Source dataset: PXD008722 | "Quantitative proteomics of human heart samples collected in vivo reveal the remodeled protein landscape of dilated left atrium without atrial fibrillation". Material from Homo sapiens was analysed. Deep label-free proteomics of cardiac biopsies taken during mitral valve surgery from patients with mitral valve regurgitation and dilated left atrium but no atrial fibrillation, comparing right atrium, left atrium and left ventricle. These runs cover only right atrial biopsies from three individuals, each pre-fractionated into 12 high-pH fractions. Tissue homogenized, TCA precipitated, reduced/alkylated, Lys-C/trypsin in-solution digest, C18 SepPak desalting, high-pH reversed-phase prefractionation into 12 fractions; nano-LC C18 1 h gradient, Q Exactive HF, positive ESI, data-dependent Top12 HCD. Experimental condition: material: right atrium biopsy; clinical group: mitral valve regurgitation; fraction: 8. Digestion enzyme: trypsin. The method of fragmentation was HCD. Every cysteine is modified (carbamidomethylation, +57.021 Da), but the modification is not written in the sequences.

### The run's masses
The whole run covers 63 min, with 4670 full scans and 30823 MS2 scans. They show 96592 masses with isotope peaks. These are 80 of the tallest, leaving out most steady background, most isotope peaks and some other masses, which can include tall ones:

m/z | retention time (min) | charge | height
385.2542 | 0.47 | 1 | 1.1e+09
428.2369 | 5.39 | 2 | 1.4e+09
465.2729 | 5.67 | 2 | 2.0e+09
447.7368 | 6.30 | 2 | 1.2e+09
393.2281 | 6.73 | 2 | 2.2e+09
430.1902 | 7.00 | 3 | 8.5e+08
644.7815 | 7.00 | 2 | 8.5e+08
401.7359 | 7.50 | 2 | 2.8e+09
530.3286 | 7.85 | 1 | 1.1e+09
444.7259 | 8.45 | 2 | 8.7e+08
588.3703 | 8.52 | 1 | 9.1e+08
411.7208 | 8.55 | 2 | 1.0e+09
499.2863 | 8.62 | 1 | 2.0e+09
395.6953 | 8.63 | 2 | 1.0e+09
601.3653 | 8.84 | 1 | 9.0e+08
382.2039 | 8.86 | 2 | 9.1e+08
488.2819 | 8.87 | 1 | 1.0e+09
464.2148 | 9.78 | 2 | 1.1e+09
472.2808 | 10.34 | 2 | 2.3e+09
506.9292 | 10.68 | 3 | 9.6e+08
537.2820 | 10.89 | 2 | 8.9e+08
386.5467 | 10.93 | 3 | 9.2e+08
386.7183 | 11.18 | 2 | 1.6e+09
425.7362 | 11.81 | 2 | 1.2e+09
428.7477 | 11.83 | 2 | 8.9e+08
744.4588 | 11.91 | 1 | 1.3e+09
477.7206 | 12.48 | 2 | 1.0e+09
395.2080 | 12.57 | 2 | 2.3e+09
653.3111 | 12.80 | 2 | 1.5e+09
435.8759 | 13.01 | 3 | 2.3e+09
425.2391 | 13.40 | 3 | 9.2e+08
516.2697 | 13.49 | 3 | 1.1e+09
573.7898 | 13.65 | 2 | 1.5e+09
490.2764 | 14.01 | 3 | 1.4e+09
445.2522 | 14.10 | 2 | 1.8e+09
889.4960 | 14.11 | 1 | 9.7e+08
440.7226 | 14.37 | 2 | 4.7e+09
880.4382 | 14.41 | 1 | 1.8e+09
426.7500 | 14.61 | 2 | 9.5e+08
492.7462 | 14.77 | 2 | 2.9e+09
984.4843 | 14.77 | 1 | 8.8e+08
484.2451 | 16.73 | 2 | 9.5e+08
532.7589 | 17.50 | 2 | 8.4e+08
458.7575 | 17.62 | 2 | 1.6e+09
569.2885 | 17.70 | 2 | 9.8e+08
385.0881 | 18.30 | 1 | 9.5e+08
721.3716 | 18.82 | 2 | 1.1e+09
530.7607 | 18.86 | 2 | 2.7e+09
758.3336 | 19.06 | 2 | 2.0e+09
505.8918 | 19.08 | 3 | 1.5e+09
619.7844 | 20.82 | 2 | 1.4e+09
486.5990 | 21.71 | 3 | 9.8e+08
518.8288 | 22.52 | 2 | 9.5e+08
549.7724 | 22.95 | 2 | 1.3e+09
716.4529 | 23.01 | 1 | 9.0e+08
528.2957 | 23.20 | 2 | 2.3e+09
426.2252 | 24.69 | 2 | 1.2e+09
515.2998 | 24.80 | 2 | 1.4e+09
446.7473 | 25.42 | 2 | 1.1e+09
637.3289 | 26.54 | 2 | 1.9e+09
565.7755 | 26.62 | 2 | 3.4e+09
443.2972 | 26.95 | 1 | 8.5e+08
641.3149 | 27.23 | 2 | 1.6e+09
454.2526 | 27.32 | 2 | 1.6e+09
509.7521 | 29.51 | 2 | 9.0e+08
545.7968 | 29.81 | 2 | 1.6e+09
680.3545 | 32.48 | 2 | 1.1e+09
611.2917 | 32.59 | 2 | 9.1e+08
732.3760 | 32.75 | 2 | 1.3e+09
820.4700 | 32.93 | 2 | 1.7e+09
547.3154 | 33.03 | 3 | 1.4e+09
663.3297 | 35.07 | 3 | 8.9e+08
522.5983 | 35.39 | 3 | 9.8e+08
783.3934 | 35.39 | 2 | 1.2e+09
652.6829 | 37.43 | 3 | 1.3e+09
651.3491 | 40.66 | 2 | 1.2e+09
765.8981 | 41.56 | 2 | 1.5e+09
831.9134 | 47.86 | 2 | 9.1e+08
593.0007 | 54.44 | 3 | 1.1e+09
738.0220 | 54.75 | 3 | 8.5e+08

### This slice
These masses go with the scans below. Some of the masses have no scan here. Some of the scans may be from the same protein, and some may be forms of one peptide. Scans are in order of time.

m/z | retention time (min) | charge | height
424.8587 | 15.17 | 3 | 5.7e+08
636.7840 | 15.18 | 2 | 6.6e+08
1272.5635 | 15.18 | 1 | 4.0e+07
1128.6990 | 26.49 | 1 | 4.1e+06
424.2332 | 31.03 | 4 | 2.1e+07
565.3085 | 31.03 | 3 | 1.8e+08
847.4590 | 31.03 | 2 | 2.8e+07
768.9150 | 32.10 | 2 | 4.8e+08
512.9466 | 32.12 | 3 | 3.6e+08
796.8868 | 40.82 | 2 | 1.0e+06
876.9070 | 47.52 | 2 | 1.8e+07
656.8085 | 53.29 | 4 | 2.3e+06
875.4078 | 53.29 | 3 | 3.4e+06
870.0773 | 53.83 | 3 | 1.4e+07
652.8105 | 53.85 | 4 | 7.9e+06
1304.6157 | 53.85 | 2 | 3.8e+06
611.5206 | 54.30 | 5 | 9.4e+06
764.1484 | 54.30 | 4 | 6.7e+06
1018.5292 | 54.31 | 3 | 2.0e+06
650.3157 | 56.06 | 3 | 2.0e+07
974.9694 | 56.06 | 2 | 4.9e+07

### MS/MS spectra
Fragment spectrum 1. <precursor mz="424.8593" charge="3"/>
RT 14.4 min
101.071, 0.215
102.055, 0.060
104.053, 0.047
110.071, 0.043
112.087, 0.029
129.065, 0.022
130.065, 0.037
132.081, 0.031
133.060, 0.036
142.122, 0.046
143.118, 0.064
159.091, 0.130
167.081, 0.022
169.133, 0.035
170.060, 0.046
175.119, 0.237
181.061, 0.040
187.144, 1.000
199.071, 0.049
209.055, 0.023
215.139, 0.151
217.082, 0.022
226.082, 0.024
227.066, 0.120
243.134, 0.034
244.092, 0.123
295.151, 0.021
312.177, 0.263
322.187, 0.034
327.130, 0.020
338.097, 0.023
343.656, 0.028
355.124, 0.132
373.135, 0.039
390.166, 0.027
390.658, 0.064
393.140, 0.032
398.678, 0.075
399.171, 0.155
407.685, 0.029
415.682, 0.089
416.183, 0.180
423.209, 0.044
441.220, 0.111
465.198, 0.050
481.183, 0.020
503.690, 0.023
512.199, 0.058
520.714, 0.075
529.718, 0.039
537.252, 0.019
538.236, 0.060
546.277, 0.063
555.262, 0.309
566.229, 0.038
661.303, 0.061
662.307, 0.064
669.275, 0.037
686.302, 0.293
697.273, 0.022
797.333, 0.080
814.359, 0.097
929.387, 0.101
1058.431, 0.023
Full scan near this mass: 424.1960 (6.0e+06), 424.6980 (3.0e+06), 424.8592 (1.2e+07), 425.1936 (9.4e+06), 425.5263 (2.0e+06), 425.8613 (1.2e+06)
Rank 1: TLEDQMNEHR
Confidence: very strong
Ion assignments:
  175.119 y1 +R
  312.177 y2 +H
  441.220 y3 +E
  555.262 y4 +N
  686.302 y5 +M
  343.656 y5++
  814.359 y6 +Q
  407.685 y6++
  929.387 y7 +D
  465.198 y7++
  1058.431 y8 +E
  529.718 y8++
  215.139 b2 +TL
  295.151 y2-NH3
  423.209 y3-H2O
  537.252 y4-H2O
  538.236 y4-NH3
  669.275 y5-NH3
  797.333 y6-NH3
  398.678 y6-H2O++
  399.171 y6-NH3++
  520.714 y8-H2O++
  187.144 a2
  243.134 internal LE
  244.092 internal DQ
  355.124 internal EDQ-H2O
  373.135 internal EDQ
  101.071 Q immonium
  102.055 E immonium
  104.053 M immonium
  110.071 H immonium
  112.087 R-NH3 immonium

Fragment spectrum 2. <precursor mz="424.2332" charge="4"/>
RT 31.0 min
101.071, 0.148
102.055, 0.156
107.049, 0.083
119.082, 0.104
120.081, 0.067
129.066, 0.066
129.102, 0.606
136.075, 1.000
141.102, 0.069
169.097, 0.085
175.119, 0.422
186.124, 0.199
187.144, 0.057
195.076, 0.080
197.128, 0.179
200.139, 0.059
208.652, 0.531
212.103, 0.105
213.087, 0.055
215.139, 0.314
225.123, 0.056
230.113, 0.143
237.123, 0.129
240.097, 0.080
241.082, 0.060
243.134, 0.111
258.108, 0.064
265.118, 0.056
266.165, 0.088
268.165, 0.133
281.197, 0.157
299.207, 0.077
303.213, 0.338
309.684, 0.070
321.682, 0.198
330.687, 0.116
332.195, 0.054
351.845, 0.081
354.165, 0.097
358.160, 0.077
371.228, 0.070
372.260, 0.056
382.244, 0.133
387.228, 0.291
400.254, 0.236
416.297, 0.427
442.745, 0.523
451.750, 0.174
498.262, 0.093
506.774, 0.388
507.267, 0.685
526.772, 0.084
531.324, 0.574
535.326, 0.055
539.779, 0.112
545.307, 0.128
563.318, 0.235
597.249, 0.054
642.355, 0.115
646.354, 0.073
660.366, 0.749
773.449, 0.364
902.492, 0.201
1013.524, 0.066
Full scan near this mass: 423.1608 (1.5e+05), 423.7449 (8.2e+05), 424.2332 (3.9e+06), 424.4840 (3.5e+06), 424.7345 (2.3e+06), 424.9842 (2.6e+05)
Rank 1: GKLTYTQQ[Deamidated]LEDLKR
Confidence: very strong
Ion assignments:
  175.119 y1 +R
  303.213 y2 +K
  416.297 y3 +L
  208.652 y3++
  531.324 y4 +D
  266.165 y4++
  660.366 y5 +E
  330.687 y5++
  773.449 y6 +L
  387.228 y6++
  902.492 y7 +Q[Deamidated]
  451.750 y7++
  186.124 b2 +GK
  299.207 b3 +L
  400.254 b4 +T
  563.318 b5 +Y
  507.267 b13+++
  200.139 y3-NH3++
  642.355 y5-H2O
  321.682 y5-H2O++
  442.745 y7-H2O++
  1013.524 y8-NH3
  506.774 y8-H2O++
  169.097 b2-NH3
  281.197 b3-H2O
  141.102 b3-H2O++
  382.244 b4-H2O
  545.307 b5-H2O
  646.354 b6-H2O
  372.260 a4
  535.326 a5
  187.144 internal LT-CO
  197.128 internal LT-H2O
  212.103 internal TQ-H2O
  215.139 internal LT
  230.113 internal TQ
  237.123 internal TY-CO
  243.134 internal Q[Deamidated]L
  258.108 internal QQ[Deamidated]
  265.118 internal TY
  358.160 internal LED
  101.071 Q immonium
  102.055 E immonium
  136.075 Y immonium

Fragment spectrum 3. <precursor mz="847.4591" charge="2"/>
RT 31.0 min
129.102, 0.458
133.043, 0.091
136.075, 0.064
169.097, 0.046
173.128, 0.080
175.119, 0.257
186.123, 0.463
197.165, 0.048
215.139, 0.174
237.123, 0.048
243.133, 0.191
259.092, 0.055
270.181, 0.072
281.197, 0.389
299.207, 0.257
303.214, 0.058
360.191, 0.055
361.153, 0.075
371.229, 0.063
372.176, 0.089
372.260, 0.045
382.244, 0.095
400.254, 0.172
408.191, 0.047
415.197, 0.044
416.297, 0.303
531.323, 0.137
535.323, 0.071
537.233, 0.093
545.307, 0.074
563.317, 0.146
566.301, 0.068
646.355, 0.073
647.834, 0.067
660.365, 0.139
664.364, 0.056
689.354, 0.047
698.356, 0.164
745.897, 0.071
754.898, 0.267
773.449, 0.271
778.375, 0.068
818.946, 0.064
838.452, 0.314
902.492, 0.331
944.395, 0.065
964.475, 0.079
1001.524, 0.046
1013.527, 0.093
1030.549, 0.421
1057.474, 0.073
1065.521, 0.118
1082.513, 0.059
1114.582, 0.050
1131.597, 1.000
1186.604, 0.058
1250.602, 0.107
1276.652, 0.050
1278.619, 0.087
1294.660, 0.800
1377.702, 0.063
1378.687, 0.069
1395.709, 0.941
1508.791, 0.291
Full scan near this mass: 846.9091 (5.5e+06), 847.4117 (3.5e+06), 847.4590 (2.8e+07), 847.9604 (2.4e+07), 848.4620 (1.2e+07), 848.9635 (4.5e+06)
The same neutral mass as scan 2, at another charge and at about the same time. Recurring here: scan 2's b5, y1, y2, y3, y4, y5, y6 and y7.
Rank 1: GKLTYTQQ[Deamidated]LEDLKR
Confidence: very strong
Ion assignments:
  175.119 y1 +R
  303.214 y2 +K
  416.297 y3 +L
  531.323 y4 +D
  660.365 y5 +E
  773.449 y6 +L
  902.492 y7 +Q[Deamidated]
  1030.549 y8 +Q
  1131.597 y9 +T
  566.301 y9++
  1294.660 y10 +Y
  647.834 y10++
  1395.709 y11 +T
  698.356 y11++
  1508.791 y12 +L
  754.898 y12++
  818.946 y13++ +K
  186.123 b2 +GK
  299.207 b3 +L
  400.254 b4 +T
  563.317 b5 +Y
  664.364 b6 +T
  1278.619 b11
  1013.527 y8-NH3
  1276.652 y10-H2O
  1377.702 y11-H2O
  1378.687 y11-NH3
  689.354 y11-H2O++
  745.897 y12-H2O++
  169.097 b2-NH3
  281.197 b3-H2O
  382.244 b4-H2O
  545.307 b5-H2O
  646.355 b6-H2O
  372.260 a4
  535.323 a5
  838.452 precursor-H2O++
  215.139 internal LT
  243.133 internal Q[Deamidated]L
  372.176 internal Q[Deamidated]LE
  136.075 Y immonium

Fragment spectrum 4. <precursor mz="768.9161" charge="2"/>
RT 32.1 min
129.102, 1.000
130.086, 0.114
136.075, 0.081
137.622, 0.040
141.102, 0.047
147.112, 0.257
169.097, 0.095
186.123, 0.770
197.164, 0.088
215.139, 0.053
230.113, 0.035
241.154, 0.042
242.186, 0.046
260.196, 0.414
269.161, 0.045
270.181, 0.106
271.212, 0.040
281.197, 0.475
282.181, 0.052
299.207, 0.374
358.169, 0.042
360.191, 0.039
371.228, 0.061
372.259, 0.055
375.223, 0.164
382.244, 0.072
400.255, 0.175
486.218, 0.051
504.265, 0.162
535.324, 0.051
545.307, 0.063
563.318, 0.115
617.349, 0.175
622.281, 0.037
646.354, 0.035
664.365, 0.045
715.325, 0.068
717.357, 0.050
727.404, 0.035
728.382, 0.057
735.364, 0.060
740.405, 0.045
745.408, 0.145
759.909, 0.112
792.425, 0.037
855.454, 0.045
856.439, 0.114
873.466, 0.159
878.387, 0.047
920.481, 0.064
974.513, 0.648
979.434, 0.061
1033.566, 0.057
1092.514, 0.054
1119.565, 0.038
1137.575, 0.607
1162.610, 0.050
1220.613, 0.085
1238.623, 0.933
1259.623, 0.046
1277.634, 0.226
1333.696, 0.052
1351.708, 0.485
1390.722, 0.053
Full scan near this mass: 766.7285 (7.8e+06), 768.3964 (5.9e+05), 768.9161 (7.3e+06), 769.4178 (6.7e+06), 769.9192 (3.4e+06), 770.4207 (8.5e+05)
Against scan 3, the neutral mass is about 157.09 Da lighter. Shared peaks include scan 3's b2, b3, b4, b5 and b6. Shifted by that mass: that scan's y7 to 745.408 (y6 here), y8 to 873.466 (y7 here), y9 to 974.513 (y8 here), y10 to 1137.575 (y9 here), y11 to 1238.623 (y10 here).
Rank 1: GKLTYTQQLEDLK
Confidence: very strong
Ion assignments:
  147.112 y1 +K
  260.196 y2 +L
  375.223 y3 +D
  504.265 y4 +E
  617.349 y5 +L
  745.408 y6 +Q
  873.466 y7 +Q
  974.513 y8 +T
  1137.575 y9 +Y
  1238.623 y10 +T
  1351.708 y11 +L
  740.405 y12++ +K
  186.123 b2 +GK
  299.207 b3 +L
  400.255 b4 +T
  563.318 b5 +Y
  664.365 b6 +T
  792.425 b7 +Q
  920.481 b8 +Q
  1033.566 b9 +L
  1162.610 b10 +E
  1277.634 b11 +D
  1390.722 b12 +L
  129.102 y1-H2O
  130.086 y1-NH3
  242.186 y2-H2O
  727.404 y6-H2O
  728.382 y6-NH3
  855.454 y7-H2O
  856.439 y7-NH3
  1119.565 y9-H2O
  1220.613 y10-H2O
  1333.696 y11-H2O
  169.097 b2-NH3
  281.197 b3-H2O
  282.181 b3-NH3
  382.244 b4-H2O
  545.307 b5-H2O
  646.354 b6-H2O
  1259.623 b11-H2O
  271.212 a3
  372.259 a4
  535.324 a5
  759.909 precursor-H2O++
  215.139 internal LT
  230.113 internal TQ
  358.169 internal TQQ
  486.218 internal QLED
  136.075 Y immonium

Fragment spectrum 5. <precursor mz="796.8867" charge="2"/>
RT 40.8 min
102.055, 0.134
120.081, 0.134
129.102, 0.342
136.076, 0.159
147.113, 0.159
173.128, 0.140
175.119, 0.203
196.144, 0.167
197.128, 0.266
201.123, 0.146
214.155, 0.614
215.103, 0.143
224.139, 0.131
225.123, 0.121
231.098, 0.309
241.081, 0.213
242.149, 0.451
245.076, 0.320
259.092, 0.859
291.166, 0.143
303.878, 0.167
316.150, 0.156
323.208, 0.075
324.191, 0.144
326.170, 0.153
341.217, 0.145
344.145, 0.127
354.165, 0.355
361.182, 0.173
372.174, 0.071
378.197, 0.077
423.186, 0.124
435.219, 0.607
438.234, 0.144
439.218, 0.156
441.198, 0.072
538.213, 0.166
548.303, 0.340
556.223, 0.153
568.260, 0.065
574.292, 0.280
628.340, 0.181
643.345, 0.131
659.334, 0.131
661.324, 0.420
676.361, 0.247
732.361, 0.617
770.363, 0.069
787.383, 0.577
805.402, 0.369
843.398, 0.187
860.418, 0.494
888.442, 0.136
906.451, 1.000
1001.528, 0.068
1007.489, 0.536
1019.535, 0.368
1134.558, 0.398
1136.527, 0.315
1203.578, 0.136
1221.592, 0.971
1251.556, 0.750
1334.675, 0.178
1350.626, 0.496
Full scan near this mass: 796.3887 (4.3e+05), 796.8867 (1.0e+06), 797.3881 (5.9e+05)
Rank 1: EEISDLTEQLGSSGK
Confidence: very strong
Ion assignments:
  147.113 y1 +K
  291.166 y3 +SG
  378.197 y4 +S
  435.219 y5 +G
  548.303 y6 +L
  676.361 y7 +Q
  805.402 y8 +E
  906.451 y9 +T
  1019.535 y10 +L
  1134.558 y11 +D
  1221.592 y12 +S
  1334.675 y13 +I
  732.361 y14++ +E
  259.092 b2 +EE
  372.174 b3 +I
  129.102 y1-H2O
  659.334 y7-NH3
  888.442 y9-H2O
  1001.528 y10-H2O
  1203.578 y12-H2O
  241.081 b2-H2O
  354.165 b3-H2O
  441.198 b4-H2O
  556.223 b5-H2O
  102.055 a1
  231.098 a2
  173.128 internal IS-CO
  201.123 internal IS
  214.155 internal QL-CO
  242.149 internal QL
  316.150 internal ISD

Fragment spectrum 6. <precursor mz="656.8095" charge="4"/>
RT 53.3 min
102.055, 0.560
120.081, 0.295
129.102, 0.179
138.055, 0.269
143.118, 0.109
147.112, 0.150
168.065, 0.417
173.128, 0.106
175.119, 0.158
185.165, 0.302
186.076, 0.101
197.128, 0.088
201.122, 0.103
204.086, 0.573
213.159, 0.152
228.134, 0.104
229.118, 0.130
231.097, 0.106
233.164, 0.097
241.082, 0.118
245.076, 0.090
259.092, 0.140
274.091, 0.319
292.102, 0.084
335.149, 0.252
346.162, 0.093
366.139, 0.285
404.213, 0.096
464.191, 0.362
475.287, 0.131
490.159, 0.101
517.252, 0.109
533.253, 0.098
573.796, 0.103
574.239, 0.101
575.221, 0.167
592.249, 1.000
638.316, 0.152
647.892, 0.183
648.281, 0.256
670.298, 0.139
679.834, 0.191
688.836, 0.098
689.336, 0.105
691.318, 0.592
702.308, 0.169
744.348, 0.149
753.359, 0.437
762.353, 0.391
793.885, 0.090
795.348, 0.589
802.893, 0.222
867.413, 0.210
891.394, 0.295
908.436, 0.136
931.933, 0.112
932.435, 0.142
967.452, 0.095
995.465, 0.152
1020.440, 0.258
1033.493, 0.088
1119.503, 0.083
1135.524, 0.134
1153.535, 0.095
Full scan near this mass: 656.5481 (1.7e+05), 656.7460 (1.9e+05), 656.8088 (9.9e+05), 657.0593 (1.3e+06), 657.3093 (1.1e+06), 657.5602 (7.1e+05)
Rank 1: KKM[Oxidation]DADLSQLQ[Deamidated]TEVEEAVQECR
Confidence: very strong
Ion assignments:
  175.119 y1 +R
  335.149 y2 +C
  464.191 y3 +E
  592.249 y4 +Q
  691.318 y5 +V
  346.162 y5++
  762.353 y6 +A
  891.394 y7 +E
  1020.440 y8 +E
  1119.503 y9 +V
  129.102 b2++ +KK
  1033.493 b9
  517.252 b9++
  573.796 b10++ +L
  638.316 b11++ +Q[Deamidated]
  688.836 b12++ +T
  753.359 b13++ +E
  802.893 b14++ +V
  867.413 b15++ +E
  931.933 b16++ +E
  967.452 b17++ +A
  574.239 y4-H2O
  575.221 y4-NH3
  744.348 y6-H2O
  679.834 b12-H2O++
  793.885 b14-H2O++
  173.128 internal LS-CO
  201.122 internal LS
  228.134 internal VQ
  229.118 internal DL
  231.097 internal Q[Deamidated]T
  241.082 internal EE-H2O
  259.092 internal EE
  102.055 E immonium
  689.336 b12++ M+1
  932.435 b16++ M+1

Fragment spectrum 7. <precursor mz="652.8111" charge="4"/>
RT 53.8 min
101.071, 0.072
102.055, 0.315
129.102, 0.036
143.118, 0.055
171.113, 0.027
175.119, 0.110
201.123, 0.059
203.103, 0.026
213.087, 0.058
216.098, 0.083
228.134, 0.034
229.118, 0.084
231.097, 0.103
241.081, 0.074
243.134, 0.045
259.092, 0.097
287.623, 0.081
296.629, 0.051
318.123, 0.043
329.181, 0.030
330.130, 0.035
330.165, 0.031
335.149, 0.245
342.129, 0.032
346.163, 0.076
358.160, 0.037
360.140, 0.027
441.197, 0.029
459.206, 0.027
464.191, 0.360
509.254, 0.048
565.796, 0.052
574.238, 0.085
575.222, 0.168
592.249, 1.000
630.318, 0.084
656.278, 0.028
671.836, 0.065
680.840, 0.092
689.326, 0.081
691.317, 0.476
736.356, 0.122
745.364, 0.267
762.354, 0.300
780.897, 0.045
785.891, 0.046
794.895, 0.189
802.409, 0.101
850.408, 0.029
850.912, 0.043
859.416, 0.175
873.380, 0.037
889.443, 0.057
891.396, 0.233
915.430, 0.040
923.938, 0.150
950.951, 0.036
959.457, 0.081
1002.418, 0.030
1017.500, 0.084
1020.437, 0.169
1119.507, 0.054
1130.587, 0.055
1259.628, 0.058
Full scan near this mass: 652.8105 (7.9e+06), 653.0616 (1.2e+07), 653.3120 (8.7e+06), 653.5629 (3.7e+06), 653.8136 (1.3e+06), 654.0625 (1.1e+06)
Compared with scan 6, the neutral mass is about 15.99 Da lighter. Shared peaks include scan 6's y3, y4, y5, y5++, y6, y7, y8 and y9. Shifted by that mass, divided by the ion's charge: that scan's b9 to 1017.500, b9++ to 509.254, b10++ to 565.796, b11++ to 630.318, b12++ to 680.840.
Rank 1: KKMDADLSQLQ[Deamidated]TEVEEAVQECR
Confidence: very strong
Ion assignments:
  175.119 y1 +R
  335.149 y2 +C
  464.191 y3 +E
  592.249 y4 +Q
  296.629 y4++
  691.317 y5 +V
  346.163 y5++
  762.354 y6 +A
  891.396 y7 +E
  1020.437 y8 +E
  1119.507 y9 +V
  129.102 b2++ +KK
  689.326 b6
  802.409 b7 +L
  889.443 b8 +S
  1017.500 b9 +Q
  509.254 b9++
  1130.587 b10 +L
  565.796 b10++
  1259.628 b11 +Q[Deamidated]
  630.318 b11++
  680.840 b12++ +T
  745.364 b13++ +E
  794.895 b14++ +V
  859.416 b15++ +E
  923.938 b16++ +E
  959.457 b17++ +A
  318.123 y2-NH3
  574.238 y4-H2O
  575.222 y4-NH3
  287.623 y4-H2O++
  873.380 y7-H2O
  671.836 b12-H2O++
  736.356 b13-H2O++
  785.891 b14-H2O++
  850.408 b15-H2O++
  850.912 b15-NH3++
  915.430 b16-NH3++
  950.951 b17-NH3++
  143.118 internal AV-CO
  171.113 internal AV
  201.123 internal LS
  203.103 internal Q[Deamidated]T-CO
  213.087 internal Q[Deamidated]T-H2O
  216.098 internal SQ
  228.134 internal VQ
  229.118 internal DL
  231.097 internal Q[Deamidated]T
  241.081 internal EE-H2O
  243.134 internal LQ[Deamidated]
  259.092 internal EE
  329.181 internal LSQ
  330.130 internal EEA
  330.165 internal TEV
  342.129 internal Q[Deamidated]TE-H2O
  358.160 internal EVE
  360.140 internal Q[Deamidated]TE
  459.206 internal Q[Deamidated]TEV
  101.071 Q immonium
  102.055 E immonium

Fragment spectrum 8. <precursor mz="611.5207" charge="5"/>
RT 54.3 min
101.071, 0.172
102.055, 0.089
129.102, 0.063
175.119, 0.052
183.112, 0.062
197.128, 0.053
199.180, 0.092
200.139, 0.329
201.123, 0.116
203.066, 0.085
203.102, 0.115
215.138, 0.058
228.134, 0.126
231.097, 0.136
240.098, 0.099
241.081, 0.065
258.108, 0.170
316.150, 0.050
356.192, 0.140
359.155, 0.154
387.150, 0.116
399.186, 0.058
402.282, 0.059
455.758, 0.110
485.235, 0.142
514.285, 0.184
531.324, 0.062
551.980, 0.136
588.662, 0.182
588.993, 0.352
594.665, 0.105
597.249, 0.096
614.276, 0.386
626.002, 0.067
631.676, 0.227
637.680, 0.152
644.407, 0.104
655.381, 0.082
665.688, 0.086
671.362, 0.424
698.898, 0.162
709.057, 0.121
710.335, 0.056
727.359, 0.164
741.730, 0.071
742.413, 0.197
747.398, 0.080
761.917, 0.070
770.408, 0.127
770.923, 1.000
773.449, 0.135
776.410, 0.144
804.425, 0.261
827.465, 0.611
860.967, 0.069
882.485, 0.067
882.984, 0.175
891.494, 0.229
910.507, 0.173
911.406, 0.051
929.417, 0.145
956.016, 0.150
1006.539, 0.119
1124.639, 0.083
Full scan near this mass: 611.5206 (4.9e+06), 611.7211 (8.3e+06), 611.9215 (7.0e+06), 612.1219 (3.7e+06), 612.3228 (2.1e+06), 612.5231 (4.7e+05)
Rank 1: NLQEEISDLTEQLGSSGKTIHELEKVR
Confidence: very strong
Ion assignments:
  175.119 y1 +R
  402.282 y3 +KV
  531.324 y4 +E
  644.407 y5 +L
  773.449 y6 +E
  910.507 y7 +H
  455.758 y7++
  1124.639 y9 +TI
  655.381 y11++ +GK
  698.898 y12++ +S
  742.413 y13++ +S
  770.923 y14++ +G
  514.285 y14+++
  827.465 y15++ +L
  551.980 y15+++
  891.494 y16++ +Q
  594.665 y16+++
  956.016 y17++ +E
  637.680 y17+++
  1006.539 y18++ +T
  671.362 y18+++
  709.057 y19+++ +L
  747.398 y20+++ +D
  776.410 y21+++ +S
  228.134 b2 +NL
  356.192 b3 +Q
  485.235 b4 +E
  614.276 b5 +E
  727.359 b6 +I
  929.417 b8 +SD
  761.917 y14-H2O++
  882.485 y16-H2O++
  882.984 y16-NH3++
  597.249 b5-NH3
  710.335 b6-NH3
  911.406 b8-H2O
  200.139 a2
  183.112 internal IS-H2O
  197.128 internal LT-H2O
  201.123 internal IS
  203.066 internal SD
  203.102 internal TE-CO
  215.138 internal LT
  231.097 internal TE
  240.098 internal QE-H2O
  258.108 internal QE
  316.150 internal ISD
  359.155 internal TEQ
  387.150 internal QEE
  101.071 Q immonium
  102.055 E immonium

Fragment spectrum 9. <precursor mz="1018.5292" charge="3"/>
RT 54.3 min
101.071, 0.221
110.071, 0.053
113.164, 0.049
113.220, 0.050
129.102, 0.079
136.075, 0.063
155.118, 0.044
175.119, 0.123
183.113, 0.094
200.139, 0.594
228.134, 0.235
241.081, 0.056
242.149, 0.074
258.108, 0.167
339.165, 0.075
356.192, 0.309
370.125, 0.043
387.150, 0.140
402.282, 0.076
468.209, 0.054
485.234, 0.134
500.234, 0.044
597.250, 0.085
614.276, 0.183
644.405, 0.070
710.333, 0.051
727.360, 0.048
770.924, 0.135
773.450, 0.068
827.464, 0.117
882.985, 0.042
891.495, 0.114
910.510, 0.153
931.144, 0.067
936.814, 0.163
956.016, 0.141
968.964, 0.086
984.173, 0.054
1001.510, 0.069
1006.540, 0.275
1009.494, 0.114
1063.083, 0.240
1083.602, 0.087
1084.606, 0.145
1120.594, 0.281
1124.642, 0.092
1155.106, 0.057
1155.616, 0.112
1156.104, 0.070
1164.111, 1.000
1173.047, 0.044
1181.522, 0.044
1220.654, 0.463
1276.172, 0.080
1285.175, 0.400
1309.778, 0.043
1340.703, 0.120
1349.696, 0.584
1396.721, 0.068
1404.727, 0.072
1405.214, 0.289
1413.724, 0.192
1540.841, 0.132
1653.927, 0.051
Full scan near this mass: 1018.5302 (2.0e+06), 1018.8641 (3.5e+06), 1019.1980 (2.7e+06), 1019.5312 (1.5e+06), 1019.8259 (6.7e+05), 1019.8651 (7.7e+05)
The same neutral mass as scan 8, in a different charge state and at about the same time. Shared peaks include scan 8's y6, y7, y9, y14++, y15++, y16++, y17++ and y18++.
Rank 1: NLQEEISDLTEQLGSSGKTIHELEKVR
Confidence: very strong
Ion assignments:
  175.119 y1 +R
  402.282 y3 +KV
  644.405 y5 +LE
  773.450 y6 +E
  910.510 y7 +H
  1124.642 y9 +TI
  1540.841 y14
  770.924 y14++
  1653.927 y15 +L
  827.464 y15++
  891.495 y16++ +Q
  956.016 y17++ +E
  1006.540 y18++ +T
  1063.083 y19++ +L
  1120.594 y20++ +D
  1164.111 y21++ +S
  1220.654 y22++ +I
  1285.175 y23++ +E
  1349.696 y24++ +E
  1413.724 y25++ +Q
  228.134 b2 +NL
  356.192 b3 +Q
  485.234 b4 +E
  614.276 b5 +E
  727.360 b6 +I
  882.985 y16-NH3++
  1155.106 y21-H2O++
  1276.172 y23-H2O++
  1404.727 y25-H2O++
  1405.214 y25-NH3++
  339.165 b3-NH3
  468.209 b4-NH3
  597.250 b5-NH3
  710.333 b6-NH3
  200.139 a2
  242.149 internal LQ
  258.108 internal QE
  387.150 internal QEE
  500.234 internal LQEE
  101.071 Q immonium
  110.071 H immonium
  1155.616 y21-H2O++ M+1

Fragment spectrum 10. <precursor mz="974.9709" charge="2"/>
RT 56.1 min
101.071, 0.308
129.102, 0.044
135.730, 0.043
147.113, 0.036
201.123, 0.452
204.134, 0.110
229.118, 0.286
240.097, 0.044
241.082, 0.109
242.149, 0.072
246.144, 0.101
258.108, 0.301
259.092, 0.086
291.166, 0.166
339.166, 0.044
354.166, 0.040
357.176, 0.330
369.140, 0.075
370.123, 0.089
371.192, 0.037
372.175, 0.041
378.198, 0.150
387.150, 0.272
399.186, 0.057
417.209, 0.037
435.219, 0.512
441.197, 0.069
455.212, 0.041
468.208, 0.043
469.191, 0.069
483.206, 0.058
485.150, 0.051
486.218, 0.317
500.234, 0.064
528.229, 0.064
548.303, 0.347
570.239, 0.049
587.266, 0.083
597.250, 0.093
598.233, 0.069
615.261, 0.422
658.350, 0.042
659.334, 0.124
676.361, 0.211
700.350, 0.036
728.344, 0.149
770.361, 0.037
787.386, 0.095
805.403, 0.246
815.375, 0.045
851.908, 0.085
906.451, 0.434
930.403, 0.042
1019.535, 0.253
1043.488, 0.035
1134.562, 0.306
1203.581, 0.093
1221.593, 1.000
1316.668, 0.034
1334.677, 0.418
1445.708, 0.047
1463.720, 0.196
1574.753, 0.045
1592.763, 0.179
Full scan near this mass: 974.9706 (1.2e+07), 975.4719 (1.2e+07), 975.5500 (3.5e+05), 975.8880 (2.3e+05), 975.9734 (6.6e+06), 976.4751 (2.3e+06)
Compared with scan 5, the neutral mass is about 356.17 Da heavier. Shared peaks include that scan's y6, y7, y8, y9, y10, y11, y12 and y13. Shifted by that mass: that scan's b2 to 615.261 (b5 here), b3 to 728.344 (b6 here).
Rank 1: N[Deamidated]LQEEISDLTEQLGSSGK
Confidence: very strong
Ion assignments:
  147.113 y1 +K
  204.134 y2 +G
  291.166 y3 +S
  378.198 y4 +S
  435.219 y5 +G
  548.303 y6 +L
  676.361 y7 +Q
  805.403 y8 +E
  906.451 y9 +T
  1019.535 y10 +L
  1134.562 y11 +D
  1221.593 y12 +S
  1334.677 y13 +I
  1463.720 y14 +E
  1592.763 y15 +E
  229.118 b2 +N[Deamidated]L
  357.176 b3 +Q
  486.218 b4 +E
  615.261 b5 +E
  728.344 b6 +I
  815.375 b7 +S
  930.403 b8 +D
  1043.488 b9 +L
  129.102 y1-H2O
  417.209 y5-H2O
  658.350 y7-H2O
  659.334 y7-NH3
  787.386 y8-H2O
  1203.581 y12-H2O
  1316.668 y13-H2O
  1445.708 y14-H2O
  1574.753 y15-H2O
  851.908 y16-H2O++
  339.166 b3-H2O
  468.208 b4-H2O
  469.191 b4-NH3
  597.250 b5-H2O
  598.233 b5-NH3
  201.123 a2
  587.266 a5
  700.350 a6
  240.097 internal QE-H2O
  241.082 internal EE-H2O
  242.149 internal LQ
  258.108 internal QE
  259.092 internal EE
  354.166 internal EEI-H2O
  369.140 internal QEE-H2O
  371.192 internal LQE
  372.175 internal EEI
  387.150 internal QEE
  500.234 internal LQEE
  101.071 Q immonium

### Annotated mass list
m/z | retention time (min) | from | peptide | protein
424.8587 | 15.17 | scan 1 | TLEDQMNEHR | MYH7
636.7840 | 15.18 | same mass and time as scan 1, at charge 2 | TLEDQMNEHR | MYH7
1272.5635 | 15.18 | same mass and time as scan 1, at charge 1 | TLEDQMNEHR | MYH7
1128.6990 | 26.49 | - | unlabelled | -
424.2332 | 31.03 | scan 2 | GKLTYTQQ[Deamidated]LEDLKR | MYH7
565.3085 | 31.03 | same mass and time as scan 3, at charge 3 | GKLTYTQQ[Deamidated]LEDLKR | MYH7
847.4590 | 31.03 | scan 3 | GKLTYTQQ[Deamidated]LEDLKR | MYH7
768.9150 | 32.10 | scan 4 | GKLTYTQQLEDLK | MYH7
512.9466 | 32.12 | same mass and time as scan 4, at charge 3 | GKLTYTQQLEDLK | MYH7
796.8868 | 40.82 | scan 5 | EEISDLTEQLGSSGK | MYH7
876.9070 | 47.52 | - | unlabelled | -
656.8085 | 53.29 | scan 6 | KKM[Oxidation]DADLSQLQ[Deamidated]TEVEEAVQECR | MYH7
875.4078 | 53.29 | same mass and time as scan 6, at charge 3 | KKM[Oxidation]DADLSQLQ[Deamidated]TEVEEAVQECR | MYH7
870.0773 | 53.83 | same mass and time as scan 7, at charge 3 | KKMDADLSQLQ[Deamidated]TEVEEAVQECR | MYH7
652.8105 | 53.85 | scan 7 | KKMDADLSQLQ[Deamidated]TEVEEAVQECR | MYH7
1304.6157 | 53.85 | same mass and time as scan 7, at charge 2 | KKMDADLSQLQ[Deamidated]TEVEEAVQECR | MYH7
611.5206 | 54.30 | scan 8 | NLQEEISDLTEQLGSSGKTIHELEKVR | MYH7
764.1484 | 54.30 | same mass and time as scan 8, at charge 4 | NLQEEISDLTEQLGSSGKTIHELEKVR | MYH7
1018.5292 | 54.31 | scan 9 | NLQEEISDLTEQLGSSGKTIHELEKVR | MYH7
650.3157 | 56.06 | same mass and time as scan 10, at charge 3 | N[Deamidated]LQEEISDLTEQLGSSGK | MYH7
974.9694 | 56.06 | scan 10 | N[Deamidated]LQEEISDLTEQLGSSGK | MYH7

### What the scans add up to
- Scans 1, 2, 3, 4, 5, 6, 7, 8, 9 and 10: 7 peptides of Myosin-7 (MYH7, P12883). These scans cover residues 1251-1260, 1304-1317, 1504-1530 and 1728-1749 of its 1935 residues.